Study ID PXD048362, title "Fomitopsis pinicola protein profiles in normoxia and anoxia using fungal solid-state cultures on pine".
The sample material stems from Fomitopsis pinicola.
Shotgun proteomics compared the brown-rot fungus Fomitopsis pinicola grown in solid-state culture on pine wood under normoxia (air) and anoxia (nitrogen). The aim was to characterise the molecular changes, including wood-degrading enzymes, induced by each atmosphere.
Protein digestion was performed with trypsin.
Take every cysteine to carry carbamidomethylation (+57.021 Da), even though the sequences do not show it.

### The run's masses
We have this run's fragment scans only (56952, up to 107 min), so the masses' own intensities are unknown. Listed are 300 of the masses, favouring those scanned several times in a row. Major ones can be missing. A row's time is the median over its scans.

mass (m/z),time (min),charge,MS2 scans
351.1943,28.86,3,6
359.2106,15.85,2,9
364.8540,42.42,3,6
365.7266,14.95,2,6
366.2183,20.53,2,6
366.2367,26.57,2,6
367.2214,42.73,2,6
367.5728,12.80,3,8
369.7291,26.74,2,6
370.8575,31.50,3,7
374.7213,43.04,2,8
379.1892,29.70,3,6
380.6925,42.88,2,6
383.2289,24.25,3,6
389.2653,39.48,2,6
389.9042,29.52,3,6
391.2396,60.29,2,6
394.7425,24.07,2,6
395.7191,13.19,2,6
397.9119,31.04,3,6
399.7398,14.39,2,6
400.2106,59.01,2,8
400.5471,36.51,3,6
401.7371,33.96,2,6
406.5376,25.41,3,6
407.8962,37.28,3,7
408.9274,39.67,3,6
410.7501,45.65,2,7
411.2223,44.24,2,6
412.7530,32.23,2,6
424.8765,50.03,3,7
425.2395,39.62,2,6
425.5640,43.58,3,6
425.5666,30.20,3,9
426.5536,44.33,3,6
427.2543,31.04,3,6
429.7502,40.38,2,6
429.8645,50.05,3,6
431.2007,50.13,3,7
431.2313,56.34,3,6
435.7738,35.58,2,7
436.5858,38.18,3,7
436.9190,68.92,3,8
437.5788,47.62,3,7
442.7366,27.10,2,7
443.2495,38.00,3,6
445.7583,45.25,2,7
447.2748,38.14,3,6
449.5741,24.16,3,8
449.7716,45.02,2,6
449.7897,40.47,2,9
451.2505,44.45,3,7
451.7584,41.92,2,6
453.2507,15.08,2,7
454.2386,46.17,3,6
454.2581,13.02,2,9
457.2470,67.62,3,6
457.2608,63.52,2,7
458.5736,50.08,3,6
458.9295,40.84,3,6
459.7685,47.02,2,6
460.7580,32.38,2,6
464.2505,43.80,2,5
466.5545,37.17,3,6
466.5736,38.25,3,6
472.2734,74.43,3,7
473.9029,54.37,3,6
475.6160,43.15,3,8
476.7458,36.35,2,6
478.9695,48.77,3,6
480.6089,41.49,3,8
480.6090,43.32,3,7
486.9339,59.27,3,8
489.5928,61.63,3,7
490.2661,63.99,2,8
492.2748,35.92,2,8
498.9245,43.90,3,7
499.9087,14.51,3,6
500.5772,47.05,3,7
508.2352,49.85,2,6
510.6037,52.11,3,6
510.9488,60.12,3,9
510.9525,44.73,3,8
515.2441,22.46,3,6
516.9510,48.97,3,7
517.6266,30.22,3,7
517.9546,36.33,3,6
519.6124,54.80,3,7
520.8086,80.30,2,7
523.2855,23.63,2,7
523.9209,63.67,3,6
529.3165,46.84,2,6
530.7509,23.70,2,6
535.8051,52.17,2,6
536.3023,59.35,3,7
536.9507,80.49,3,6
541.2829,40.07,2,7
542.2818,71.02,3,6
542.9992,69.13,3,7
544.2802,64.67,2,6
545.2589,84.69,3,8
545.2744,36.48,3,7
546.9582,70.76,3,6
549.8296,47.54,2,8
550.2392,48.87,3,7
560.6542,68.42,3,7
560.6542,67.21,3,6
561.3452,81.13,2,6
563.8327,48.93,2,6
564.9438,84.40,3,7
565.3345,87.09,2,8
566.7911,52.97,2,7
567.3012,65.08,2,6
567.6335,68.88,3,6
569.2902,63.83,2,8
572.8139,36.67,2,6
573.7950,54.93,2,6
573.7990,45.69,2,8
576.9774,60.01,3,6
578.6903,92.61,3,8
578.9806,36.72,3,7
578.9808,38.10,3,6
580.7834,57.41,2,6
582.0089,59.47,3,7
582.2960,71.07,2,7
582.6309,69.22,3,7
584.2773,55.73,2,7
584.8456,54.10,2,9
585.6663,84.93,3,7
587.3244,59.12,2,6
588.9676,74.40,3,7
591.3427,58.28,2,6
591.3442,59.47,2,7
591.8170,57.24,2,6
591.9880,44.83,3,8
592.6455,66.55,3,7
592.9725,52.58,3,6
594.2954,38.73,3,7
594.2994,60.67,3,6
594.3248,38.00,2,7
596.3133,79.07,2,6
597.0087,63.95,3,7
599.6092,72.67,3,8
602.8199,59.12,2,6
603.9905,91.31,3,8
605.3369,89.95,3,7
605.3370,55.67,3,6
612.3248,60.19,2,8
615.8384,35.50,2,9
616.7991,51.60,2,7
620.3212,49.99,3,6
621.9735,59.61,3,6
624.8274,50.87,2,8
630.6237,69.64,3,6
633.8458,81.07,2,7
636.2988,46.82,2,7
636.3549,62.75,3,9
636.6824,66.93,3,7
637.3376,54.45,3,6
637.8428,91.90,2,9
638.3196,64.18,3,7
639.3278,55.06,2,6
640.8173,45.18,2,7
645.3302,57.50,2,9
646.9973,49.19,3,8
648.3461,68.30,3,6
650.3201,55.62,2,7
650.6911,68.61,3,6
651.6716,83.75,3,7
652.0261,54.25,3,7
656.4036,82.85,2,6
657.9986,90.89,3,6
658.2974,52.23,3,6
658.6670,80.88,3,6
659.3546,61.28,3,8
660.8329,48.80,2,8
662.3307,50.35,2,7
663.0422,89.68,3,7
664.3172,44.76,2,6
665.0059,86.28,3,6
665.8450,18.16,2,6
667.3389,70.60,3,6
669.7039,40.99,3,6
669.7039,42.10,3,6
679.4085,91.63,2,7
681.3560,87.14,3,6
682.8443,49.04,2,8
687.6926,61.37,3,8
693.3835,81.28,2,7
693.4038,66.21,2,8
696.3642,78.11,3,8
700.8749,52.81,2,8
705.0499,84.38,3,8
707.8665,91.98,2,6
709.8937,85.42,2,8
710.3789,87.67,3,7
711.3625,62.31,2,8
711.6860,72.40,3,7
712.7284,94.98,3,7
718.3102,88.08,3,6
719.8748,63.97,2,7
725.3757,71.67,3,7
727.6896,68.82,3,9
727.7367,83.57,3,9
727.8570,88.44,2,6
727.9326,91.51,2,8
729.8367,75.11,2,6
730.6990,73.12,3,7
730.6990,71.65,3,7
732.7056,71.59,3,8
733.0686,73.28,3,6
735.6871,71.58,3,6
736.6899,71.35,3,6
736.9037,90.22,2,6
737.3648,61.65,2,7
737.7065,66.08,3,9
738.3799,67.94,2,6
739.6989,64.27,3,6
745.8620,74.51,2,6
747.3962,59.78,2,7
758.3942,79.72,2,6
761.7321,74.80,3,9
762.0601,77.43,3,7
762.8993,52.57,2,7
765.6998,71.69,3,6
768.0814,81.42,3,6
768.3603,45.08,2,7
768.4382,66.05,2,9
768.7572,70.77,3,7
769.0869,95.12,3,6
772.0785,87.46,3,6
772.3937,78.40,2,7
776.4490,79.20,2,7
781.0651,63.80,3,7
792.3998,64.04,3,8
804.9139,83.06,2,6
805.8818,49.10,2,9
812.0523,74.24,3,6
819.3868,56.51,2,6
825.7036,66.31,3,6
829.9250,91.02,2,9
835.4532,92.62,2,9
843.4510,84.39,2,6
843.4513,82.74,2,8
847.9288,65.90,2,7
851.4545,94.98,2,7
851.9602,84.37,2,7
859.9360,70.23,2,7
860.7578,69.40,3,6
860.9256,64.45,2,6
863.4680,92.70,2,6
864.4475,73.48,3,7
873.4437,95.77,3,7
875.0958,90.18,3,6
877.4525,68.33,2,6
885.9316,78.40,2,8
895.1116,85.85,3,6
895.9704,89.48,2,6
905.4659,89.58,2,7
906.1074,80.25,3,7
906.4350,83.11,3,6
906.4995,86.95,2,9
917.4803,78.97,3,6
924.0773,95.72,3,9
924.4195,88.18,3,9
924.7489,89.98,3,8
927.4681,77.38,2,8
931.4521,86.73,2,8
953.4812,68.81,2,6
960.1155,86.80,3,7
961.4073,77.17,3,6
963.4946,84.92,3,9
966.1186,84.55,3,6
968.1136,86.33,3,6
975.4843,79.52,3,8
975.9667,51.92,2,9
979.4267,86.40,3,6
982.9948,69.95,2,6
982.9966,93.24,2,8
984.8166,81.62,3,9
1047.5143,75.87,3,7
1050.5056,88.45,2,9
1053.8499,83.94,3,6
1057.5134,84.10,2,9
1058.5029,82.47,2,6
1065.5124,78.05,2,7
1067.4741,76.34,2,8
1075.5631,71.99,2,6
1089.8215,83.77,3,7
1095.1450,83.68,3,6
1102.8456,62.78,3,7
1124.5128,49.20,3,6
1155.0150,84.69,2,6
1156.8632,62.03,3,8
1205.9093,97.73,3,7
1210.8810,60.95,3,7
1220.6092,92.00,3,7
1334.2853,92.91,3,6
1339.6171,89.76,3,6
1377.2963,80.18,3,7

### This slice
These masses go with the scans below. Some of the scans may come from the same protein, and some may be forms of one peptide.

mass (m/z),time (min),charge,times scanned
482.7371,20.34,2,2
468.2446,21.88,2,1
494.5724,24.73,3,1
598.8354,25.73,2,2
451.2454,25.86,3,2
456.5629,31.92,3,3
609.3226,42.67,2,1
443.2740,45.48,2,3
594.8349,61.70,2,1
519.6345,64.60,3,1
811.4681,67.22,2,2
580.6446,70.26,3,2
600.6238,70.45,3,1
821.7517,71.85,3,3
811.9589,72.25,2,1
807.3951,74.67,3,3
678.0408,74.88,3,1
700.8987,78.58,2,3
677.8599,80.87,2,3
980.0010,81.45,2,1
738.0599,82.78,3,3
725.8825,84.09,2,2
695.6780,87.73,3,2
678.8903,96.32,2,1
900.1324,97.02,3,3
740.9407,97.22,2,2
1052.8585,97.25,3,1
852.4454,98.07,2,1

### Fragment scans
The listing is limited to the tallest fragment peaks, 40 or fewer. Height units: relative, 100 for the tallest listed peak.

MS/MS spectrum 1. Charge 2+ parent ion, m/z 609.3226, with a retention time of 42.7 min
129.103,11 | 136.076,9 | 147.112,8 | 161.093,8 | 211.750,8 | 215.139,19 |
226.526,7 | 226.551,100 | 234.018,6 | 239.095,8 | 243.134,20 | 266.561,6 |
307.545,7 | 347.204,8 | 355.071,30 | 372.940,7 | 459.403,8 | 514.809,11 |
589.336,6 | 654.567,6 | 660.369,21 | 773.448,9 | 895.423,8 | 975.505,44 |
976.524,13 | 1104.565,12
ID: IESDLALETAR (0.99)
Interpreted peaks: 215.14 [a2] | 243.13 [b2] | 347.20 [y3] | 589.34 [y5] | 660.37 [y6] | 773.45 [y7] | 975.51 [y9] | 1104.57 [y10]

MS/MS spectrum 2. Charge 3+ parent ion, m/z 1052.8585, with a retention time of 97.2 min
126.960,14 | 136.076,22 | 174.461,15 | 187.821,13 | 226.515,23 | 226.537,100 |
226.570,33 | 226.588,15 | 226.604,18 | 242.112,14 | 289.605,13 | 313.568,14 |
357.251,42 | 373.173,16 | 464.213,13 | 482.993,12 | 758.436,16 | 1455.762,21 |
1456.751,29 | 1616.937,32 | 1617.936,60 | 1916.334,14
ID: VGDTVPSGTFQYIAYTPELESAAACGIPIK at M+1 (0.60); none of these (0.40)
Interpreted peaks: 136.08 [immonium Y] | 242.11 [internal PSG] | 357.25 [y3] | 373.17 [b4] | 758.44 [y7] | 1455.76 [y14]

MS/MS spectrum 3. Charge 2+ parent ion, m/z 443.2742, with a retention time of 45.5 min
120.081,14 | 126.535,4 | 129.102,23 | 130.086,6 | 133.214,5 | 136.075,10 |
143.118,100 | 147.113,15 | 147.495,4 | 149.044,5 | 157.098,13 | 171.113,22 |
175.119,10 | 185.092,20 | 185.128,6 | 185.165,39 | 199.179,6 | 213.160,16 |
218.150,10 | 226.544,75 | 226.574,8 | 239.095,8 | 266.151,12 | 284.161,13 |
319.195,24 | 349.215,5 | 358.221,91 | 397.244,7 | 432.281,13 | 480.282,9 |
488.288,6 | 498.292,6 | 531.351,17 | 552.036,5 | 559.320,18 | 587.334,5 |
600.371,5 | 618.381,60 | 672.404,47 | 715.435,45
ID: GLPSVLTAK (0.99)
Interpreted peaks: 129.10 [y1-H2O] | 130.09 [y1-NH3] | 143.12 [a2] | 147.11 [y1] | 157.10 [internal PS-CO] | 171.11 [b2] | 185.09 [internal PS] | 185.17 [internal VL-CO] | 213.16 [internal VL] | 218.15 [y2] | 266.15 [internal PSV-H2O] | 284.16 [internal PSV] | 319.20 [y3] | 349.22 [y7-H2O^2+] | 358.22 [y7^2+] | 397.24 [internal LPSV] | 432.28 [y4] | 498.29 [internal PSVLT] | 531.35 [y5] | 600.37 [y6-H2O] | 618.38 [y6] | 715.44 [y7]

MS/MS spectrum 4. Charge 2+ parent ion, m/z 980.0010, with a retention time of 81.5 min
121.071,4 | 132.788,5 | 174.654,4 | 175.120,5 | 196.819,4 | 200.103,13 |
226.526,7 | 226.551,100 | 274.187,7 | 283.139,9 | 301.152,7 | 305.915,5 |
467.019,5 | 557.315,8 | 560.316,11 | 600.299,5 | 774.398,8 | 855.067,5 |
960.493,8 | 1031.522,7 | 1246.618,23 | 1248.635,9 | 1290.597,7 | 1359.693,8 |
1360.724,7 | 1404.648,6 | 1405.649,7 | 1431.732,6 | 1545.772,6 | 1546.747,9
ID: AQTIDAISQAWVDGQSLR (0.99)
Interpreted peaks: 175.12 [y1] | 200.10 [b2] | 283.14 [b3-H2O] | 301.15 [b3] | 560.32 [y5] | 600.30 [b6] | 960.49 [y8] | 1031.52 [y9] | 1246.62 [y11] | 1359.69 [y12] | 1545.77 [y14]

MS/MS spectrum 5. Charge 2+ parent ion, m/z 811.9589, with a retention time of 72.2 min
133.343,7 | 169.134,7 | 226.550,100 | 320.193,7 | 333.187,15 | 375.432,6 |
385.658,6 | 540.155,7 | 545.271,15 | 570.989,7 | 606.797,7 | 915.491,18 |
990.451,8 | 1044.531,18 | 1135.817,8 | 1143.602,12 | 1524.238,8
ID: LLGPVVEGTIVPN[Deamidated]GTR (0.90)
Interpreted peaks: 333.19 [y3] | 545.27 [y5] | 915.49 [y9] | 1044.53 [y10] | 1143.60 [y11]

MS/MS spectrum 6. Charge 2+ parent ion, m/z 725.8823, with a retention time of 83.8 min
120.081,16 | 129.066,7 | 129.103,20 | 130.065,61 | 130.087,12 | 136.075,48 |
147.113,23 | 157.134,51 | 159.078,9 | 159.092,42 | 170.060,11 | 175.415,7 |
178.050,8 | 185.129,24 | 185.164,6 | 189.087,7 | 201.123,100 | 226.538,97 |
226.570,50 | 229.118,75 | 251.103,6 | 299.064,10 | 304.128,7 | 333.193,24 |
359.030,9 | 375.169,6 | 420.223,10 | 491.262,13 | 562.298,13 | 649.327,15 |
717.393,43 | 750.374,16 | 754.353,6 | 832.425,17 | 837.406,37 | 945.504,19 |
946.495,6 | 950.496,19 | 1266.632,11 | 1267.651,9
ID: AISSFIDPSLSWK (0.99)
Interpreted peaks: 120.08 [immonium F] | 129.10 [y1-H2O] | 130.09 [y1-NH3] | 147.11 [y1] | 157.13 [a2] | 159.09 [immonium W] | 185.13 [b2] | 333.19 [y2] | 420.22 [y3] | 717.39 [y6] | 832.43 [y7] | 945.50 [y8] | 1266.63 [y11]

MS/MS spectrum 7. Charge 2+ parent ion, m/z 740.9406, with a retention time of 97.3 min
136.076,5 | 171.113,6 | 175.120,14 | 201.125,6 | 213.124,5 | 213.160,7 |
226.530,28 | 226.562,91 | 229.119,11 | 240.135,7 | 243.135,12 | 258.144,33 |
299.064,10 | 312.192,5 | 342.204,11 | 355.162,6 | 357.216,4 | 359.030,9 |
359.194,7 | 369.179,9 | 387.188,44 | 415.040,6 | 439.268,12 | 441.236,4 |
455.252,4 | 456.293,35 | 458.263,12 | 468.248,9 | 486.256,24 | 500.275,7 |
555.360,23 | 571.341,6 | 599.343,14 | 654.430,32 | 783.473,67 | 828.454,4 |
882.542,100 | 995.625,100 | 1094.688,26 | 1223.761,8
ID: SGLEVLVEVVPALR (0.99)
Interpreted peaks: 171.11 [internal GL] | 175.12 [y1] | 201.13 [internal EV-CO] | 213.16 [internal VL] | 229.12 [internal EV] | 240.14 [b3-H2O] | 243.14 [internal LE] | 258.14 [b3] | 342.20 [internal LEV] | 359.19 [a4] | 369.18 [b4-H2O] | 387.19 [b4] | 439.27 [y4-NH3] | 456.29 [y4] | 458.26 [a5] | 468.25 [b5-H2O] | 486.26 [b5] | 555.36 [y5] | 571.34 [a6] | 599.34 [b6] | 654.43 [y6] | 783.47 [y7] | 882.54 [y8] | 995.63 [y9] | 1094.69 [y10]

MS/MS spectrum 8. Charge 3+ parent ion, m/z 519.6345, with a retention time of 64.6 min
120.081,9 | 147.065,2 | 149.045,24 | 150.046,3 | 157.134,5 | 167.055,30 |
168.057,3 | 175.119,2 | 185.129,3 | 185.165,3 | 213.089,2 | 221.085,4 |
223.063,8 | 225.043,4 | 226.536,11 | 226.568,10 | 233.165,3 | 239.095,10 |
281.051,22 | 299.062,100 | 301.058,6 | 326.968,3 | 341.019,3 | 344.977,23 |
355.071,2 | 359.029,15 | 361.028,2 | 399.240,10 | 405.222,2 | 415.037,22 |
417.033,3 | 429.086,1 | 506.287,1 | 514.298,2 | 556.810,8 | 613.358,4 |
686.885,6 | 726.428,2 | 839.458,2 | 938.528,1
ID: ALFITVDAPQLGRR (0.90)
Interpreted peaks: 120.08 [immonium F] | 157.13 [a2] | 175.12 [y1] | 185.13 [b2] | 399.24 [y7^2+] | 506.29 [y9^2+] | 556.81 [y10^2+] | 613.36 [y11^2+] | 686.89 [y12^2+] | 726.43 [y6]

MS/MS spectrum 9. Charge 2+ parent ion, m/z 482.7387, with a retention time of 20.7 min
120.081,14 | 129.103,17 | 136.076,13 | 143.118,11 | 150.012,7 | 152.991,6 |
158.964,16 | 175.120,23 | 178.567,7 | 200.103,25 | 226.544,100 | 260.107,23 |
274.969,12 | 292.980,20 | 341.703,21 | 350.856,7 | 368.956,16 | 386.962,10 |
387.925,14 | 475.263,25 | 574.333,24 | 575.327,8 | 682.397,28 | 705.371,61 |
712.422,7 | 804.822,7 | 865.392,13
ID: VCMVTGAAR (0.99)
Interpreted peaks: 175.12 [y1] | 200.10 [internal GAA] | 260.11 [b2] | 475.26 [y5] | 574.33 [y6] | 705.37 [y7]

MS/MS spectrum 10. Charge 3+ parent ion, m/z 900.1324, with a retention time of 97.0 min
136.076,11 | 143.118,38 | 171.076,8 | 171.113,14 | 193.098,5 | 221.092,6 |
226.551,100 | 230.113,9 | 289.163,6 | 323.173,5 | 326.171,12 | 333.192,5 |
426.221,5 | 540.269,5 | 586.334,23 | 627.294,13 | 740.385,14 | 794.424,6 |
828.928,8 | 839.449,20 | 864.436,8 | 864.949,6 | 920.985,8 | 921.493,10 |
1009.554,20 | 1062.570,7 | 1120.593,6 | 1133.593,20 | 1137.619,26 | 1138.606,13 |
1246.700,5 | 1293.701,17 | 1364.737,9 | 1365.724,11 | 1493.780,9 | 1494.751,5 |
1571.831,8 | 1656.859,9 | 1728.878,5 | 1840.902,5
ID: GISTAEDAILAYEAGVQGIVLSNHGGR (0.99)
Interpreted peaks: 136.08 [immonium Y] | 143.12 [a2] | 171.11 [b2] | 289.16 [y3] | 426.22 [y4] | 540.27 [y5] | 627.29 [y6] | 740.39 [y7] | 828.93 [y16^2+] | 839.45 [y8] | 864.44 [y17^2+] | 920.99 [y18^2+] | 921.49 [y18^2+ iso1] | 1009.55 [y10] | 1120.59 [y11-NH3] | 1137.62 [y11] | 1293.70 [y13] | 1364.74 [y14] | 1493.78 [y15] | 1656.86 [y16]

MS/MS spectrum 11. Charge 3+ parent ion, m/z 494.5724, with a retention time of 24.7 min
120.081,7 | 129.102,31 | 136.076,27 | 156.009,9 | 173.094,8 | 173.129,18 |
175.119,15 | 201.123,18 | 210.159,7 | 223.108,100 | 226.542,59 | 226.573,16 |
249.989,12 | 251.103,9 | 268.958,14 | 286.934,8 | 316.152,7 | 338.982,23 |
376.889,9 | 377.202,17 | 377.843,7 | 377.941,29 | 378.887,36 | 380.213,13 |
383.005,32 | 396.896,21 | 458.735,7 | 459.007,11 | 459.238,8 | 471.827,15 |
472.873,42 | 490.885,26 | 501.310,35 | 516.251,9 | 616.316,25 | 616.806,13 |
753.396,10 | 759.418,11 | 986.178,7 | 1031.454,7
ID: SYSIDYHDPTKR (0.99)
Interpreted peaks: 136.08 [immonium Y] | 175.12 [y1] | 223.11 [a2] | 251.10 [b2] | 316.15 [internal SID] | 377.20 [y6^2+] | 458.74 [y7^2+] | 501.31 [y4] | 516.25 [y8^2+] | 616.32 [y10^2+] | 753.40 [y6]

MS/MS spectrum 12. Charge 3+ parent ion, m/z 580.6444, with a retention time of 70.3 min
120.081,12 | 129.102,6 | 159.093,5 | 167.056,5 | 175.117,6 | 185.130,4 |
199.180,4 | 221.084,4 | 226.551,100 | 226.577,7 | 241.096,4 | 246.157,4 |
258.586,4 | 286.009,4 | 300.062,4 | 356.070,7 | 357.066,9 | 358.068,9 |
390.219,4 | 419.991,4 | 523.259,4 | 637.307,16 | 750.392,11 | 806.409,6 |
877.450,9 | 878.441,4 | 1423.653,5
ID: AHEIQGGLALLNSFNR (0.90)
Interpreted peaks: 120.08 [immonium F] | 175.12 [y1] | 523.26 [y4] | 637.31 [y5] | 750.39 [y6] | 806.41 [b8] | 877.45 [b9]

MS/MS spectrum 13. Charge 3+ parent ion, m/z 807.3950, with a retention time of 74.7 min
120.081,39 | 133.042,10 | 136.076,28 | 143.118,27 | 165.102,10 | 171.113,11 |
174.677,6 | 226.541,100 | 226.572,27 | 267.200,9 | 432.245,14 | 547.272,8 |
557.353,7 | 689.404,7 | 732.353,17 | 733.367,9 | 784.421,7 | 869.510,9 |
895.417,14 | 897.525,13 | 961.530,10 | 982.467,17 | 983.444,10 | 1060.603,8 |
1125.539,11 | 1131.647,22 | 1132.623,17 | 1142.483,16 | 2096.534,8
ID: AVGVGRPFLYAFCSYGQDGVEK (0.90)
Interpreted peaks: 120.08 [immonium F] | 133.04 [immonium C(cam)] | 136.08 [immonium Y] | 143.12 [a2] | 171.11 [b2] | 432.25 [y4] | 547.27 [y5] | 732.35 [y7] | 895.42 [y8] | 897.53 [b9] | 1060.60 [b10] | 1125.54 [y20^2+] | 1131.65 [b11] | 1142.48 [y10]

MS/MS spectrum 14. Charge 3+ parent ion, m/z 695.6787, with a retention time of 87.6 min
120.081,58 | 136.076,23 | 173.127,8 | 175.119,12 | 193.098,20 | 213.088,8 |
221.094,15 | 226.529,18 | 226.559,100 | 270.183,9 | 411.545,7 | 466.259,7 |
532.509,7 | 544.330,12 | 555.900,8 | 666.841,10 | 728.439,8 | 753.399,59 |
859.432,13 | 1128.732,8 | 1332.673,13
ID: GYFPDPNFEIFVDGGVRR (0.90)
Interpreted peaks: 120.08 [immonium F] | 136.08 [immonium Y] | 175.12 [y1] | 193.10 [a2] | 213.09 [internal PD] | 221.09 [b2] | 544.33 [y5] | 753.40 [y13^2+] | 859.43 [y15^2+]

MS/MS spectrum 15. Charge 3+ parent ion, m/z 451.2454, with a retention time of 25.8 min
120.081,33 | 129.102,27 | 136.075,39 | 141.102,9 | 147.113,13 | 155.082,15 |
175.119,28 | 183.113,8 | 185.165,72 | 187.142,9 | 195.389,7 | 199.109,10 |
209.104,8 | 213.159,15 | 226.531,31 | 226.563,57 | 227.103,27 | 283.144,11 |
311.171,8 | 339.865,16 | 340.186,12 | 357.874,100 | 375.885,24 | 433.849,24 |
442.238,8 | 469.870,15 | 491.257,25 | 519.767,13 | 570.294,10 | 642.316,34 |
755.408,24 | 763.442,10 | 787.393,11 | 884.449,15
ID: VLTGPEIAEHASK (0.99)
Interpreted peaks: 129.10 [y1-H2O] | 147.11 [y1] | 185.17 [a2] | 213.16 [b2] | 340.19 [internal PEI] | 442.24 [y4] | 491.26 [y9^2+] | 519.77 [y10^2+] | 570.29 [y11^2+] | 642.32 [y6] | 755.41 [y7] | 763.44 [b8-H2O] | 884.45 [y8]

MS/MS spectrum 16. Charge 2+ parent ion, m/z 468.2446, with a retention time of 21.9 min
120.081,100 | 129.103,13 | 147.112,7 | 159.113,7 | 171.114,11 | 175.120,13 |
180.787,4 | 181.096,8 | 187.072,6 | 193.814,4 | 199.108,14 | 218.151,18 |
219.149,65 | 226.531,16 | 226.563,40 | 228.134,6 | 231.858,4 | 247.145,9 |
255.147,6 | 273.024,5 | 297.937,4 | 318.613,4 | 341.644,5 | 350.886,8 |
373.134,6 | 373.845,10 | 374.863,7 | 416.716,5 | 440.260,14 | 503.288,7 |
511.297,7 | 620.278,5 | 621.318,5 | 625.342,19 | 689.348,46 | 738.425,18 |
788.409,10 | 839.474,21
ID: FVGEEGVAK (0.98)
Interpreted peaks: 120.08 [immonium F] | 129.10 [y1-H2O] | 147.11 [y1] | 171.11 [internal VA] | 187.07 [internal GE] | 218.15 [y2] | 219.15 [a2] | 228.13 [internal GVA] | 247.15 [b2] | 373.13 [internal GEEG] | 503.29 [y5] | 689.35 [y7] | 788.41 [y8]
Another precursor seems to contribute: PTINAPAPR [z=2] - 175.12 [y1] | 199.11 [b2] | 440.26 [y4] | 511.30 [y5] | 625.34 [y6] | 738.43 [y7] | 839.47 [y8]

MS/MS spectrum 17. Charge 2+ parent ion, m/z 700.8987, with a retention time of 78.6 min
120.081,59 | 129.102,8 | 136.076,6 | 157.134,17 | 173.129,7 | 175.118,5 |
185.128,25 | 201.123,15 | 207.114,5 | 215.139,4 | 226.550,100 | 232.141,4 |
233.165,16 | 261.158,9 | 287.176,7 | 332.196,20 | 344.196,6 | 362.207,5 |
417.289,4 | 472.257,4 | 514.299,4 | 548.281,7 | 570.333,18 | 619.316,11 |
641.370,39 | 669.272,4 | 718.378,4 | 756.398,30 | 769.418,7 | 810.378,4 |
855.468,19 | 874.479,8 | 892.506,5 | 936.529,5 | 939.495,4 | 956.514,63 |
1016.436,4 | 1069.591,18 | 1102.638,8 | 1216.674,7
Against scan 8, the neutral mass is about 156.10 Da lighter. Recurring here: scan 8's b2 and y1. Shifted by that mass: that scan's y6 to 570.33 (y5 here).
ID: ALFITVDAPQLGR (0.99)
Interpreted peaks: 120.08 [immonium F] | 157.13 [a2] | 173.13 [internal TV-CO] | 175.12 [y1] | 185.13 [b2] | 201.12 [internal TV] | 215.14 [internal IT] | 232.14 [y2] | 233.17 [internal LF-CO] | 261.16 [internal LF] | 332.20 [b3] | 344.20 [internal FIT-H2O] | 362.21 [internal FIT] | 570.33 [y5] | 641.37 [y6] | 756.40 [y7] | 855.47 [y8] | 939.50 [y9-NH3] | 956.51 [y9] | 1069.59 [y10] | 1216.67 [y11]

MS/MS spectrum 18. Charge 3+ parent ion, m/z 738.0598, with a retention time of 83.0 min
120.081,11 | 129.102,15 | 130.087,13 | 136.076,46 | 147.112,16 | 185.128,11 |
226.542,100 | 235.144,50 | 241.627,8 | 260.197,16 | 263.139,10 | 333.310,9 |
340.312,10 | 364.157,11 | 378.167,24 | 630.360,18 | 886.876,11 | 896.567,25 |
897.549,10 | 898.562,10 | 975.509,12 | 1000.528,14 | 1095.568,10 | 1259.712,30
ID: VYDVTDFLPEHPGGQAIILK (0.90)
Interpreted peaks: 120.08 [immonium F] | 129.10 [y1-H2O] | 130.09 [y1-NH3] | 136.08 [immonium Y] | 147.11 [y1] | 185.13 [internal AI] | 235.14 [a2] | 260.20 [y2] | 263.14 [b2] | 378.17 [b3] | 630.36 [y12^2+] | 896.57 [y9] | 975.51 [y18^2+] | 1259.71 [y12]

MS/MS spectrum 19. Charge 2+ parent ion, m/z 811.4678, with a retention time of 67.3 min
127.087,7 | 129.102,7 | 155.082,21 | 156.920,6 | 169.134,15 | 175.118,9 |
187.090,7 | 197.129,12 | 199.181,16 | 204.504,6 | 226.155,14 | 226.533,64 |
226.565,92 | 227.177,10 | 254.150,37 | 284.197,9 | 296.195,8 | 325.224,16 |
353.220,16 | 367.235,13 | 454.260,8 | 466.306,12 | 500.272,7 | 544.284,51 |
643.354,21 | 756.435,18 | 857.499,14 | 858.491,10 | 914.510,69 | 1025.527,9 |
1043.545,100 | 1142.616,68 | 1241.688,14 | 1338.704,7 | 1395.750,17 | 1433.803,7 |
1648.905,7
Compared with scan 5, this peptide measures about 0.98 Da lighter. Shifted by that mass: that scan's y5 to 544.28, y9 to 914.51, y10 to 1043.55, y11 to 1142.62.
ID: LLGPVVEGTIVPNGTR (0.99)
Interpreted peaks: 127.09 [internal GP-CO] | 155.08 [internal GP] | 169.13 [internal PV-CO] | 175.12 [y1] | 197.13 [internal PV] | 199.18 [a2] | 227.18 [b2] | 254.15 [internal GPV] | 284.20 [b3] | 296.20 [internal PVV] | 353.22 [internal GPVV] | 367.24 [internal LGPV] | 544.28 [y5] | 643.35 [y6] | 756.44 [y7] | 857.50 [y8] | 914.51 [y9] | 1025.53 [y10-H2O] | 1043.55 [y10] | 1142.62 [y11] | 1241.69 [y12] | 1395.75 [y14]

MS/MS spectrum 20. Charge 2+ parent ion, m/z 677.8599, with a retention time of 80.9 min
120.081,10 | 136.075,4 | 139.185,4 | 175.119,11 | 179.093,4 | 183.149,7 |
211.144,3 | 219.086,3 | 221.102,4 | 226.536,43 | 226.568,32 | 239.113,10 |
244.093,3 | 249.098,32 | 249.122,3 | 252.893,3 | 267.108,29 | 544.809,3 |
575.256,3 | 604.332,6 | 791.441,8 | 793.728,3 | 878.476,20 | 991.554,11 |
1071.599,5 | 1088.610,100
ID: [Acetyl]-SHPLSLENIFR (0.99)
Interpreted peaks: 120.08 [immonium F] | 175.12 [y1] | 183.15 [internal PL-CO] | 211.14 [internal PL] | 239.11 [a2] | 244.09 [internal EN] | 249.10 [b2-H2O] | 267.11 [b2] | 544.81 [y9^2+] | 604.33 [y10-H2O^2+] | 791.44 [y6] | 878.48 [y7] | 991.55 [y8] | 1088.61 [y9]

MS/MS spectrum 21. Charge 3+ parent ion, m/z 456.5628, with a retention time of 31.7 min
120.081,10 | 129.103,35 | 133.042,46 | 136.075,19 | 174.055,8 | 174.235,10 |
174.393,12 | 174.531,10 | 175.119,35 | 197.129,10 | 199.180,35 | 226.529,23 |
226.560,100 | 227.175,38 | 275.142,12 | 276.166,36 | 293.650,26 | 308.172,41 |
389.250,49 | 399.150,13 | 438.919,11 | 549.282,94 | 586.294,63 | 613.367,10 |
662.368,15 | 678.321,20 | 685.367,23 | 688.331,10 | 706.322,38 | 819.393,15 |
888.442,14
ID: LGHPDGELCLTR (0.99)
Interpreted peaks: 133.04 [immonium C(cam)] | 175.12 [y1] | 275.14 [y4^2+] | 276.17 [y2] | 308.17 [b3] | 389.25 [y3] | 399.15 [internal PDGE] | 549.28 [y4] | 662.37 [y5] | 678.32 [a7] | 706.32 [b7] | 819.39 [b8]

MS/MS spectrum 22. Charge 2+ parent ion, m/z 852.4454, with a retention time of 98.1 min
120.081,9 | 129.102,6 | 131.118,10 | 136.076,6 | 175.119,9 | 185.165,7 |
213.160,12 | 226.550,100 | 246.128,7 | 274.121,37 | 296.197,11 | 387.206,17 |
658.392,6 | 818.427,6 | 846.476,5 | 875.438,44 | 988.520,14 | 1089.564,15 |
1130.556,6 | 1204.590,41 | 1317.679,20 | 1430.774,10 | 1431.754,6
ID: LCLIDTIGCGLEALR (0.99)
Interpreted peaks: 175.12 [y1] | 246.13 [a2] | 274.12 [b2] | 387.21 [b3] | 658.39 [y6] | 818.43 [y7] | 875.44 [y8] | 988.52 [y9] | 1089.56 [y10] | 1204.59 [y11] | 1317.68 [y12] | 1430.77 [y13]

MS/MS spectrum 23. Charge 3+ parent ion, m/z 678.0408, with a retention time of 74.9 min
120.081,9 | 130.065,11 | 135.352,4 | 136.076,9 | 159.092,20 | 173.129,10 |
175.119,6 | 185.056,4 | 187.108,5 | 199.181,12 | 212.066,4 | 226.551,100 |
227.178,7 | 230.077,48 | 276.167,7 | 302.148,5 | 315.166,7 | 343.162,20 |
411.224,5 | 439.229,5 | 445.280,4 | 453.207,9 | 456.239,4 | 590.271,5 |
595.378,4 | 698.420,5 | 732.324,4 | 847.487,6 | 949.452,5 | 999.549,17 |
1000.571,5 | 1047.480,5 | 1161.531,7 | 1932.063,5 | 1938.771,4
ID: ILRDVTSVDWSTTILGQK (0.90)
Interpreted peaks: 159.09 [immonium W] | 199.18 [a2] | 227.18 [b2] | 315.17 [y3-NH3] | 445.28 [y4] | 698.42 [b6] | 847.49 [y8] | 999.55 [b9]

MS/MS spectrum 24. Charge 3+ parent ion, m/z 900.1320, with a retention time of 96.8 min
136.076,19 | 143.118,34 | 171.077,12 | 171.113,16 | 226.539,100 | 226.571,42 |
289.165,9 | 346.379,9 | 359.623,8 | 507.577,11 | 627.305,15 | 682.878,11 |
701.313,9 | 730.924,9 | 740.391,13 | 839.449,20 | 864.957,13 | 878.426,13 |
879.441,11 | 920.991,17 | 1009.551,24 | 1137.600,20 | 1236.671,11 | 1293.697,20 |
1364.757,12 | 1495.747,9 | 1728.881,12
Same precursor as scan 10 and at about the same time. Shared peaks include scan 10's y6, y7, y8, y10, y11, y13, y14 and y18^2+.
ID: GISTAEDAILAYEAGVQGIVLSNHGGR (0.90)
Interpreted peaks: 136.08 [immonium Y] | 143.12 [a2] | 171.11 [b2] | 289.17 [y3] | 627.31 [y6] | 682.88 [y14^2+] | 740.39 [y7] | 839.45 [y8] | 920.99 [y18^2+] | 1009.55 [y10] | 1137.60 [y11] | 1236.67 [y12] | 1293.70 [y13] | 1364.76 [y14]

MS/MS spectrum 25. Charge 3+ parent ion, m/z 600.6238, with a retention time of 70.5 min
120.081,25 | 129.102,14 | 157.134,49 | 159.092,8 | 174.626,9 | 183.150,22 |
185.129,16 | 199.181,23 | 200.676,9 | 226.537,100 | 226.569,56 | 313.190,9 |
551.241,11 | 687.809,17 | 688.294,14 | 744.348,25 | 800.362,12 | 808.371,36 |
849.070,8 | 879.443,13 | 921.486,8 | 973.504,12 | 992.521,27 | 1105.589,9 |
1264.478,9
ID: AIQIFRDEFEMNMR (0.90)
Interpreted peaks: 120.08 [immonium F] | 157.13 [a2] | 185.13 [b2] | 313.19 [b3] | 551.24 [y4] | 687.81 [y10^2+] | 744.35 [y11^2+] | 808.37 [y12^2+] | 973.50 [b8]

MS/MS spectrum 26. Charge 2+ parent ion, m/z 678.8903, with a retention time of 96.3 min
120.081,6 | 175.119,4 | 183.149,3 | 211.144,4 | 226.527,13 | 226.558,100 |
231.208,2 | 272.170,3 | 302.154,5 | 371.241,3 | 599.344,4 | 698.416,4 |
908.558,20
ID: IGMFPIVLDVPR (0.99)
Interpreted peaks: 120.08 [immonium F] | 175.12 [y1] | 272.17 [y2] | 302.15 [b3] | 371.24 [y3] | 698.42 [y6] | 908.56 [y8]

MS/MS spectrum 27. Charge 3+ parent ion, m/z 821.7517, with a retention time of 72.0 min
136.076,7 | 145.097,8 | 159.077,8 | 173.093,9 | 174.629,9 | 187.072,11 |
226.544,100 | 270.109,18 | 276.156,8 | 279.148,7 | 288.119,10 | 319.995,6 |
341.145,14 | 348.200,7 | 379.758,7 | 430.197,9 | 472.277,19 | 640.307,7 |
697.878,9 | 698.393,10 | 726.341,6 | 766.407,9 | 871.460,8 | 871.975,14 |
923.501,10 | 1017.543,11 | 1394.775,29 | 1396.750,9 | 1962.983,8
ID: DATAAYEPIHPPDAITTNLPVEK (0.90)
Interpreted peaks: 136.08 [immonium Y] | 145.10 [internal AT-CO] | 159.08 [a2] | 173.09 [internal AT] | 187.07 [b2] | 270.11 [b3-H2O] | 276.16 [y2] | 288.12 [b3] | 341.15 [b4-H2O] | 430.20 [b5] | 472.28 [y4] | 697.88 [y13^2+] | 766.41 [y14^2+] | 1017.54 [y18^2+] | 1394.78 [y13]

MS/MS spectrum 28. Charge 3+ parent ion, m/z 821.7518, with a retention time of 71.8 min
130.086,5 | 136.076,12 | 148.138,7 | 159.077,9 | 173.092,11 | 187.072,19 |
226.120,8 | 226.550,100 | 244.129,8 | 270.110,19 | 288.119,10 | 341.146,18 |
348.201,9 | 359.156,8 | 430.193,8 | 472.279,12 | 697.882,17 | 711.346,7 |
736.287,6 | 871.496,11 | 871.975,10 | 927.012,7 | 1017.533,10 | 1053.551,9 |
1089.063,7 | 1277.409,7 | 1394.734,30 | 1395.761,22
Same precursor as scan 27 and at about the same time. Shared peaks include that scan's b2, b3, b5, y4, y13^2+ and y18^2+.
ID: DATAAYEPIHPPDAITTNLPVEK (0.90)
Interpreted peaks: 130.09 [y1-NH3] | 136.08 [immonium Y] | 159.08 [a2] | 173.09 [internal AT] | 187.07 [b2] | 226.12 [internal ATA-H2O] | 244.13 [internal ATA] | 270.11 [b3-H2O] | 288.12 [b3] | 341.15 [b4-H2O] | 348.20 [internal PIH] | 359.16 [b4] | 430.19 [b5] | 472.28 [y4] | 697.88 [y13^2+] | 1017.53 [y18^2+] | 1394.73 [y13]

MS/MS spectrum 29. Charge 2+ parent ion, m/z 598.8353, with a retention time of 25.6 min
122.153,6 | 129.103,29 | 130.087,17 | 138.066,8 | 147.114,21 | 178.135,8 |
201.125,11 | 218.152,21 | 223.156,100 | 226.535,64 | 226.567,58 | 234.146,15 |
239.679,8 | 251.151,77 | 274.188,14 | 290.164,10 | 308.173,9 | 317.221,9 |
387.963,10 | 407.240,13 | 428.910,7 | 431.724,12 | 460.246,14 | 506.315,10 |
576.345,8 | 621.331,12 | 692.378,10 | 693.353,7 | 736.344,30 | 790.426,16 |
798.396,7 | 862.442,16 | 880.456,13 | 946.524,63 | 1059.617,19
ID: HLGVVDASTVAK (0.99)
Interpreted peaks: 129.10 [y1-H2O] | 130.09 [y1-NH3] | 147.11 [y1] | 201.13 [y2-NH3] | 218.15 [y2] | 223.16 [a2] | 251.15 [b2] | 290.16 [b3-H2O] | 308.17 [b3] | 317.22 [y3] | 407.24 [b4] | 431.72 [b9-H2O^2+] | 506.32 [b5] | 576.35 [y6] | 621.33 [b6] | 692.38 [b7] | 790.43 [y8] | 862.44 [b9-H2O] | 880.46 [b9] | 946.52 [y10] | 1059.62 [y11]

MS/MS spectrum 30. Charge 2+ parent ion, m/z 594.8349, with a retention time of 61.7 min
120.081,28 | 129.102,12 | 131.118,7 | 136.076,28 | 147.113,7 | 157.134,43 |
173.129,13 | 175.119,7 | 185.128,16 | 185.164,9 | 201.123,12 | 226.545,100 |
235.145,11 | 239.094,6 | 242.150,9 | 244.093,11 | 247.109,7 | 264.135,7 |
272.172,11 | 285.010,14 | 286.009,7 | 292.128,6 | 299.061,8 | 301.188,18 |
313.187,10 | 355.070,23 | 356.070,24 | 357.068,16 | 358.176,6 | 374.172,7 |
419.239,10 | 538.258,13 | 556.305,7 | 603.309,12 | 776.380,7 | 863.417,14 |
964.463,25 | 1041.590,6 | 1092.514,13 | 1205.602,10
ID: QFVELLASPGK (0.60); none of these (0.40)
Interpreted peaks: 120.08 [immonium F] | 129.10 [y1-H2O] | 147.11 [y1] | 301.19 [y3] | 358.18 [b3-NH3]
Another precursor seems to contribute: AIQYVLQTSGYHFPR [z=3] - 175.12 [y1] | 185.13 [b2] | 272.17 [y2] | 313.19 [b3] | 419.24 [y3] | 776.38 [y6] | 863.42 [y7] | 964.46 [y8] | 1205.60 [y10]

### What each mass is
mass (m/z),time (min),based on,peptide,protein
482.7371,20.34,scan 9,VCMVTGAAR,NAD-binding protein (S8FL60)
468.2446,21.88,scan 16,FVGEEGVAK,L-lactate dehydrogenase (cytochrome) (S8EAU3)
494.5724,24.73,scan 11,SYSIDYHDPTKR,2-methylcitrate dehydratase (S8F7X0)
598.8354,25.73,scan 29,HLGVVDASTVAK,L-lactate dehydrogenase (cytochrome) (S8EAU3)
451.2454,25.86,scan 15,VLTGPEIAEHASK,L-lactate dehydrogenase (cytochrome) (S8EAU3)
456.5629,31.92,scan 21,LGHPDGELCLTR,L-lactate dehydrogenase (cytochrome) (S8EAU3)
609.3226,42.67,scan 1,IESDLALETAR,2-methylcitrate dehydratase (S8F7X0)
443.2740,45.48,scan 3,GLPSVLTAK,2-methylcitrate dehydratase (S8F7X0)
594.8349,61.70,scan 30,QFVELLASPGK (uncertain),"Condensation domain-containing protein (S8FT40), if the peptide is right"
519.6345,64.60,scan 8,ALFITVDAPQLGRR,L-lactate dehydrogenase (cytochrome) (S8EAU3)
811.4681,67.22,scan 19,LLGPVVEGTIVPNGTR,2-methylcitrate dehydratase (S8F7X0)
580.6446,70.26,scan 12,AHEIQGGLALLNSFNR,2-methylcitrate dehydratase (S8F7X0)
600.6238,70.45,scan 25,AIQIFRDEFEMNMR,L-lactate dehydrogenase (cytochrome) (S8EAU3)
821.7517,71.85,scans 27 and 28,DATAAYEPIHPPDAITTNLPVEK,L-lactate dehydrogenase (cytochrome) (S8EAU3)
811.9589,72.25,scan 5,LLGPVVEGTIVPN[Deamidated]GTR,2-methylcitrate dehydratase (S8F7X0)
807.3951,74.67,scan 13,AVGVGRPFLYAFCSYGQDGVEK,L-lactate dehydrogenase (cytochrome) (S8EAU3)
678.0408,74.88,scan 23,ILRDVTSVDWSTTILGQK,L-lactate dehydrogenase (cytochrome) (S8EAU3)
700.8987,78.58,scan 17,ALFITVDAPQLGR,L-lactate dehydrogenase (cytochrome) (S8EAU3)
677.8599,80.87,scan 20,[Acetyl]-SHPLSLENIFR,NAD-binding protein (S8F6J1)
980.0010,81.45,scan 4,AQTIDAISQAWVDGQSLR,2-methylcitrate dehydratase (S8F7X0)
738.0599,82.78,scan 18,VYDVTDFLPEHPGGQAIILK,L-lactate dehydrogenase (cytochrome) (S8EAU3)
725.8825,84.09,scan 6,AISSFIDPSLSWK,L-lactate dehydrogenase (cytochrome) (S8EAU3)
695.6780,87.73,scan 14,GYFPDPNFEIFVDGGVRR,L-lactate dehydrogenase (cytochrome) (S8EAU3)
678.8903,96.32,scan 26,IGMFPIVLDVPR,Condensation domain-containing protein (S8FT40)
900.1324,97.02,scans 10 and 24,GISTAEDAILAYEAGVQGIVLSNHGGR,L-lactate dehydrogenase (cytochrome) (S8EAU3)
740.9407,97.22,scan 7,SGLEVLVEVVPALR,L-lactate dehydrogenase (cytochrome) (S8EAU3)
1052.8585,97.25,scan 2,VGDTVPSGTFQYIAYTPELESAAACGIPIK at M+1 (uncertain),"Putative peroxiredoxin (S8DNX1), if the peptide is right"
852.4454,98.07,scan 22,LCLIDTIGCGLEALR,2-methylcitrate dehydratase (S8F7X0)

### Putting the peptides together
- Scans 1, 3, 4, 5, 11, 12, 19 and 22: 7 peptides of 2-methylcitrate dehydratase (FOMPIDRAFT_1024908, S8F7X0, Fomitopsis schrenkii). These scans cover residues 29-54, 61-76, 147-162, 188-205, 241-249 and 386-397 of its 480 residues.
- Scans 6, 7, 8, 10, 13, 14, 15, 16, 17, 18, 21, 23, 24, 25, 27, 28 and 29: 15 peptides of L-lactate dehydrogenase (cytochrome) (FOMPIDRAFT_1023784, S8EAU3, Fomitopsis schrenkii). These scans cover residues 6-18, 29-48, 53-87, 160-177, 192-203, 262-275, 283-291, 308-320, 337-363, 370-383, 386-403 and 417-452 of its 502 residues.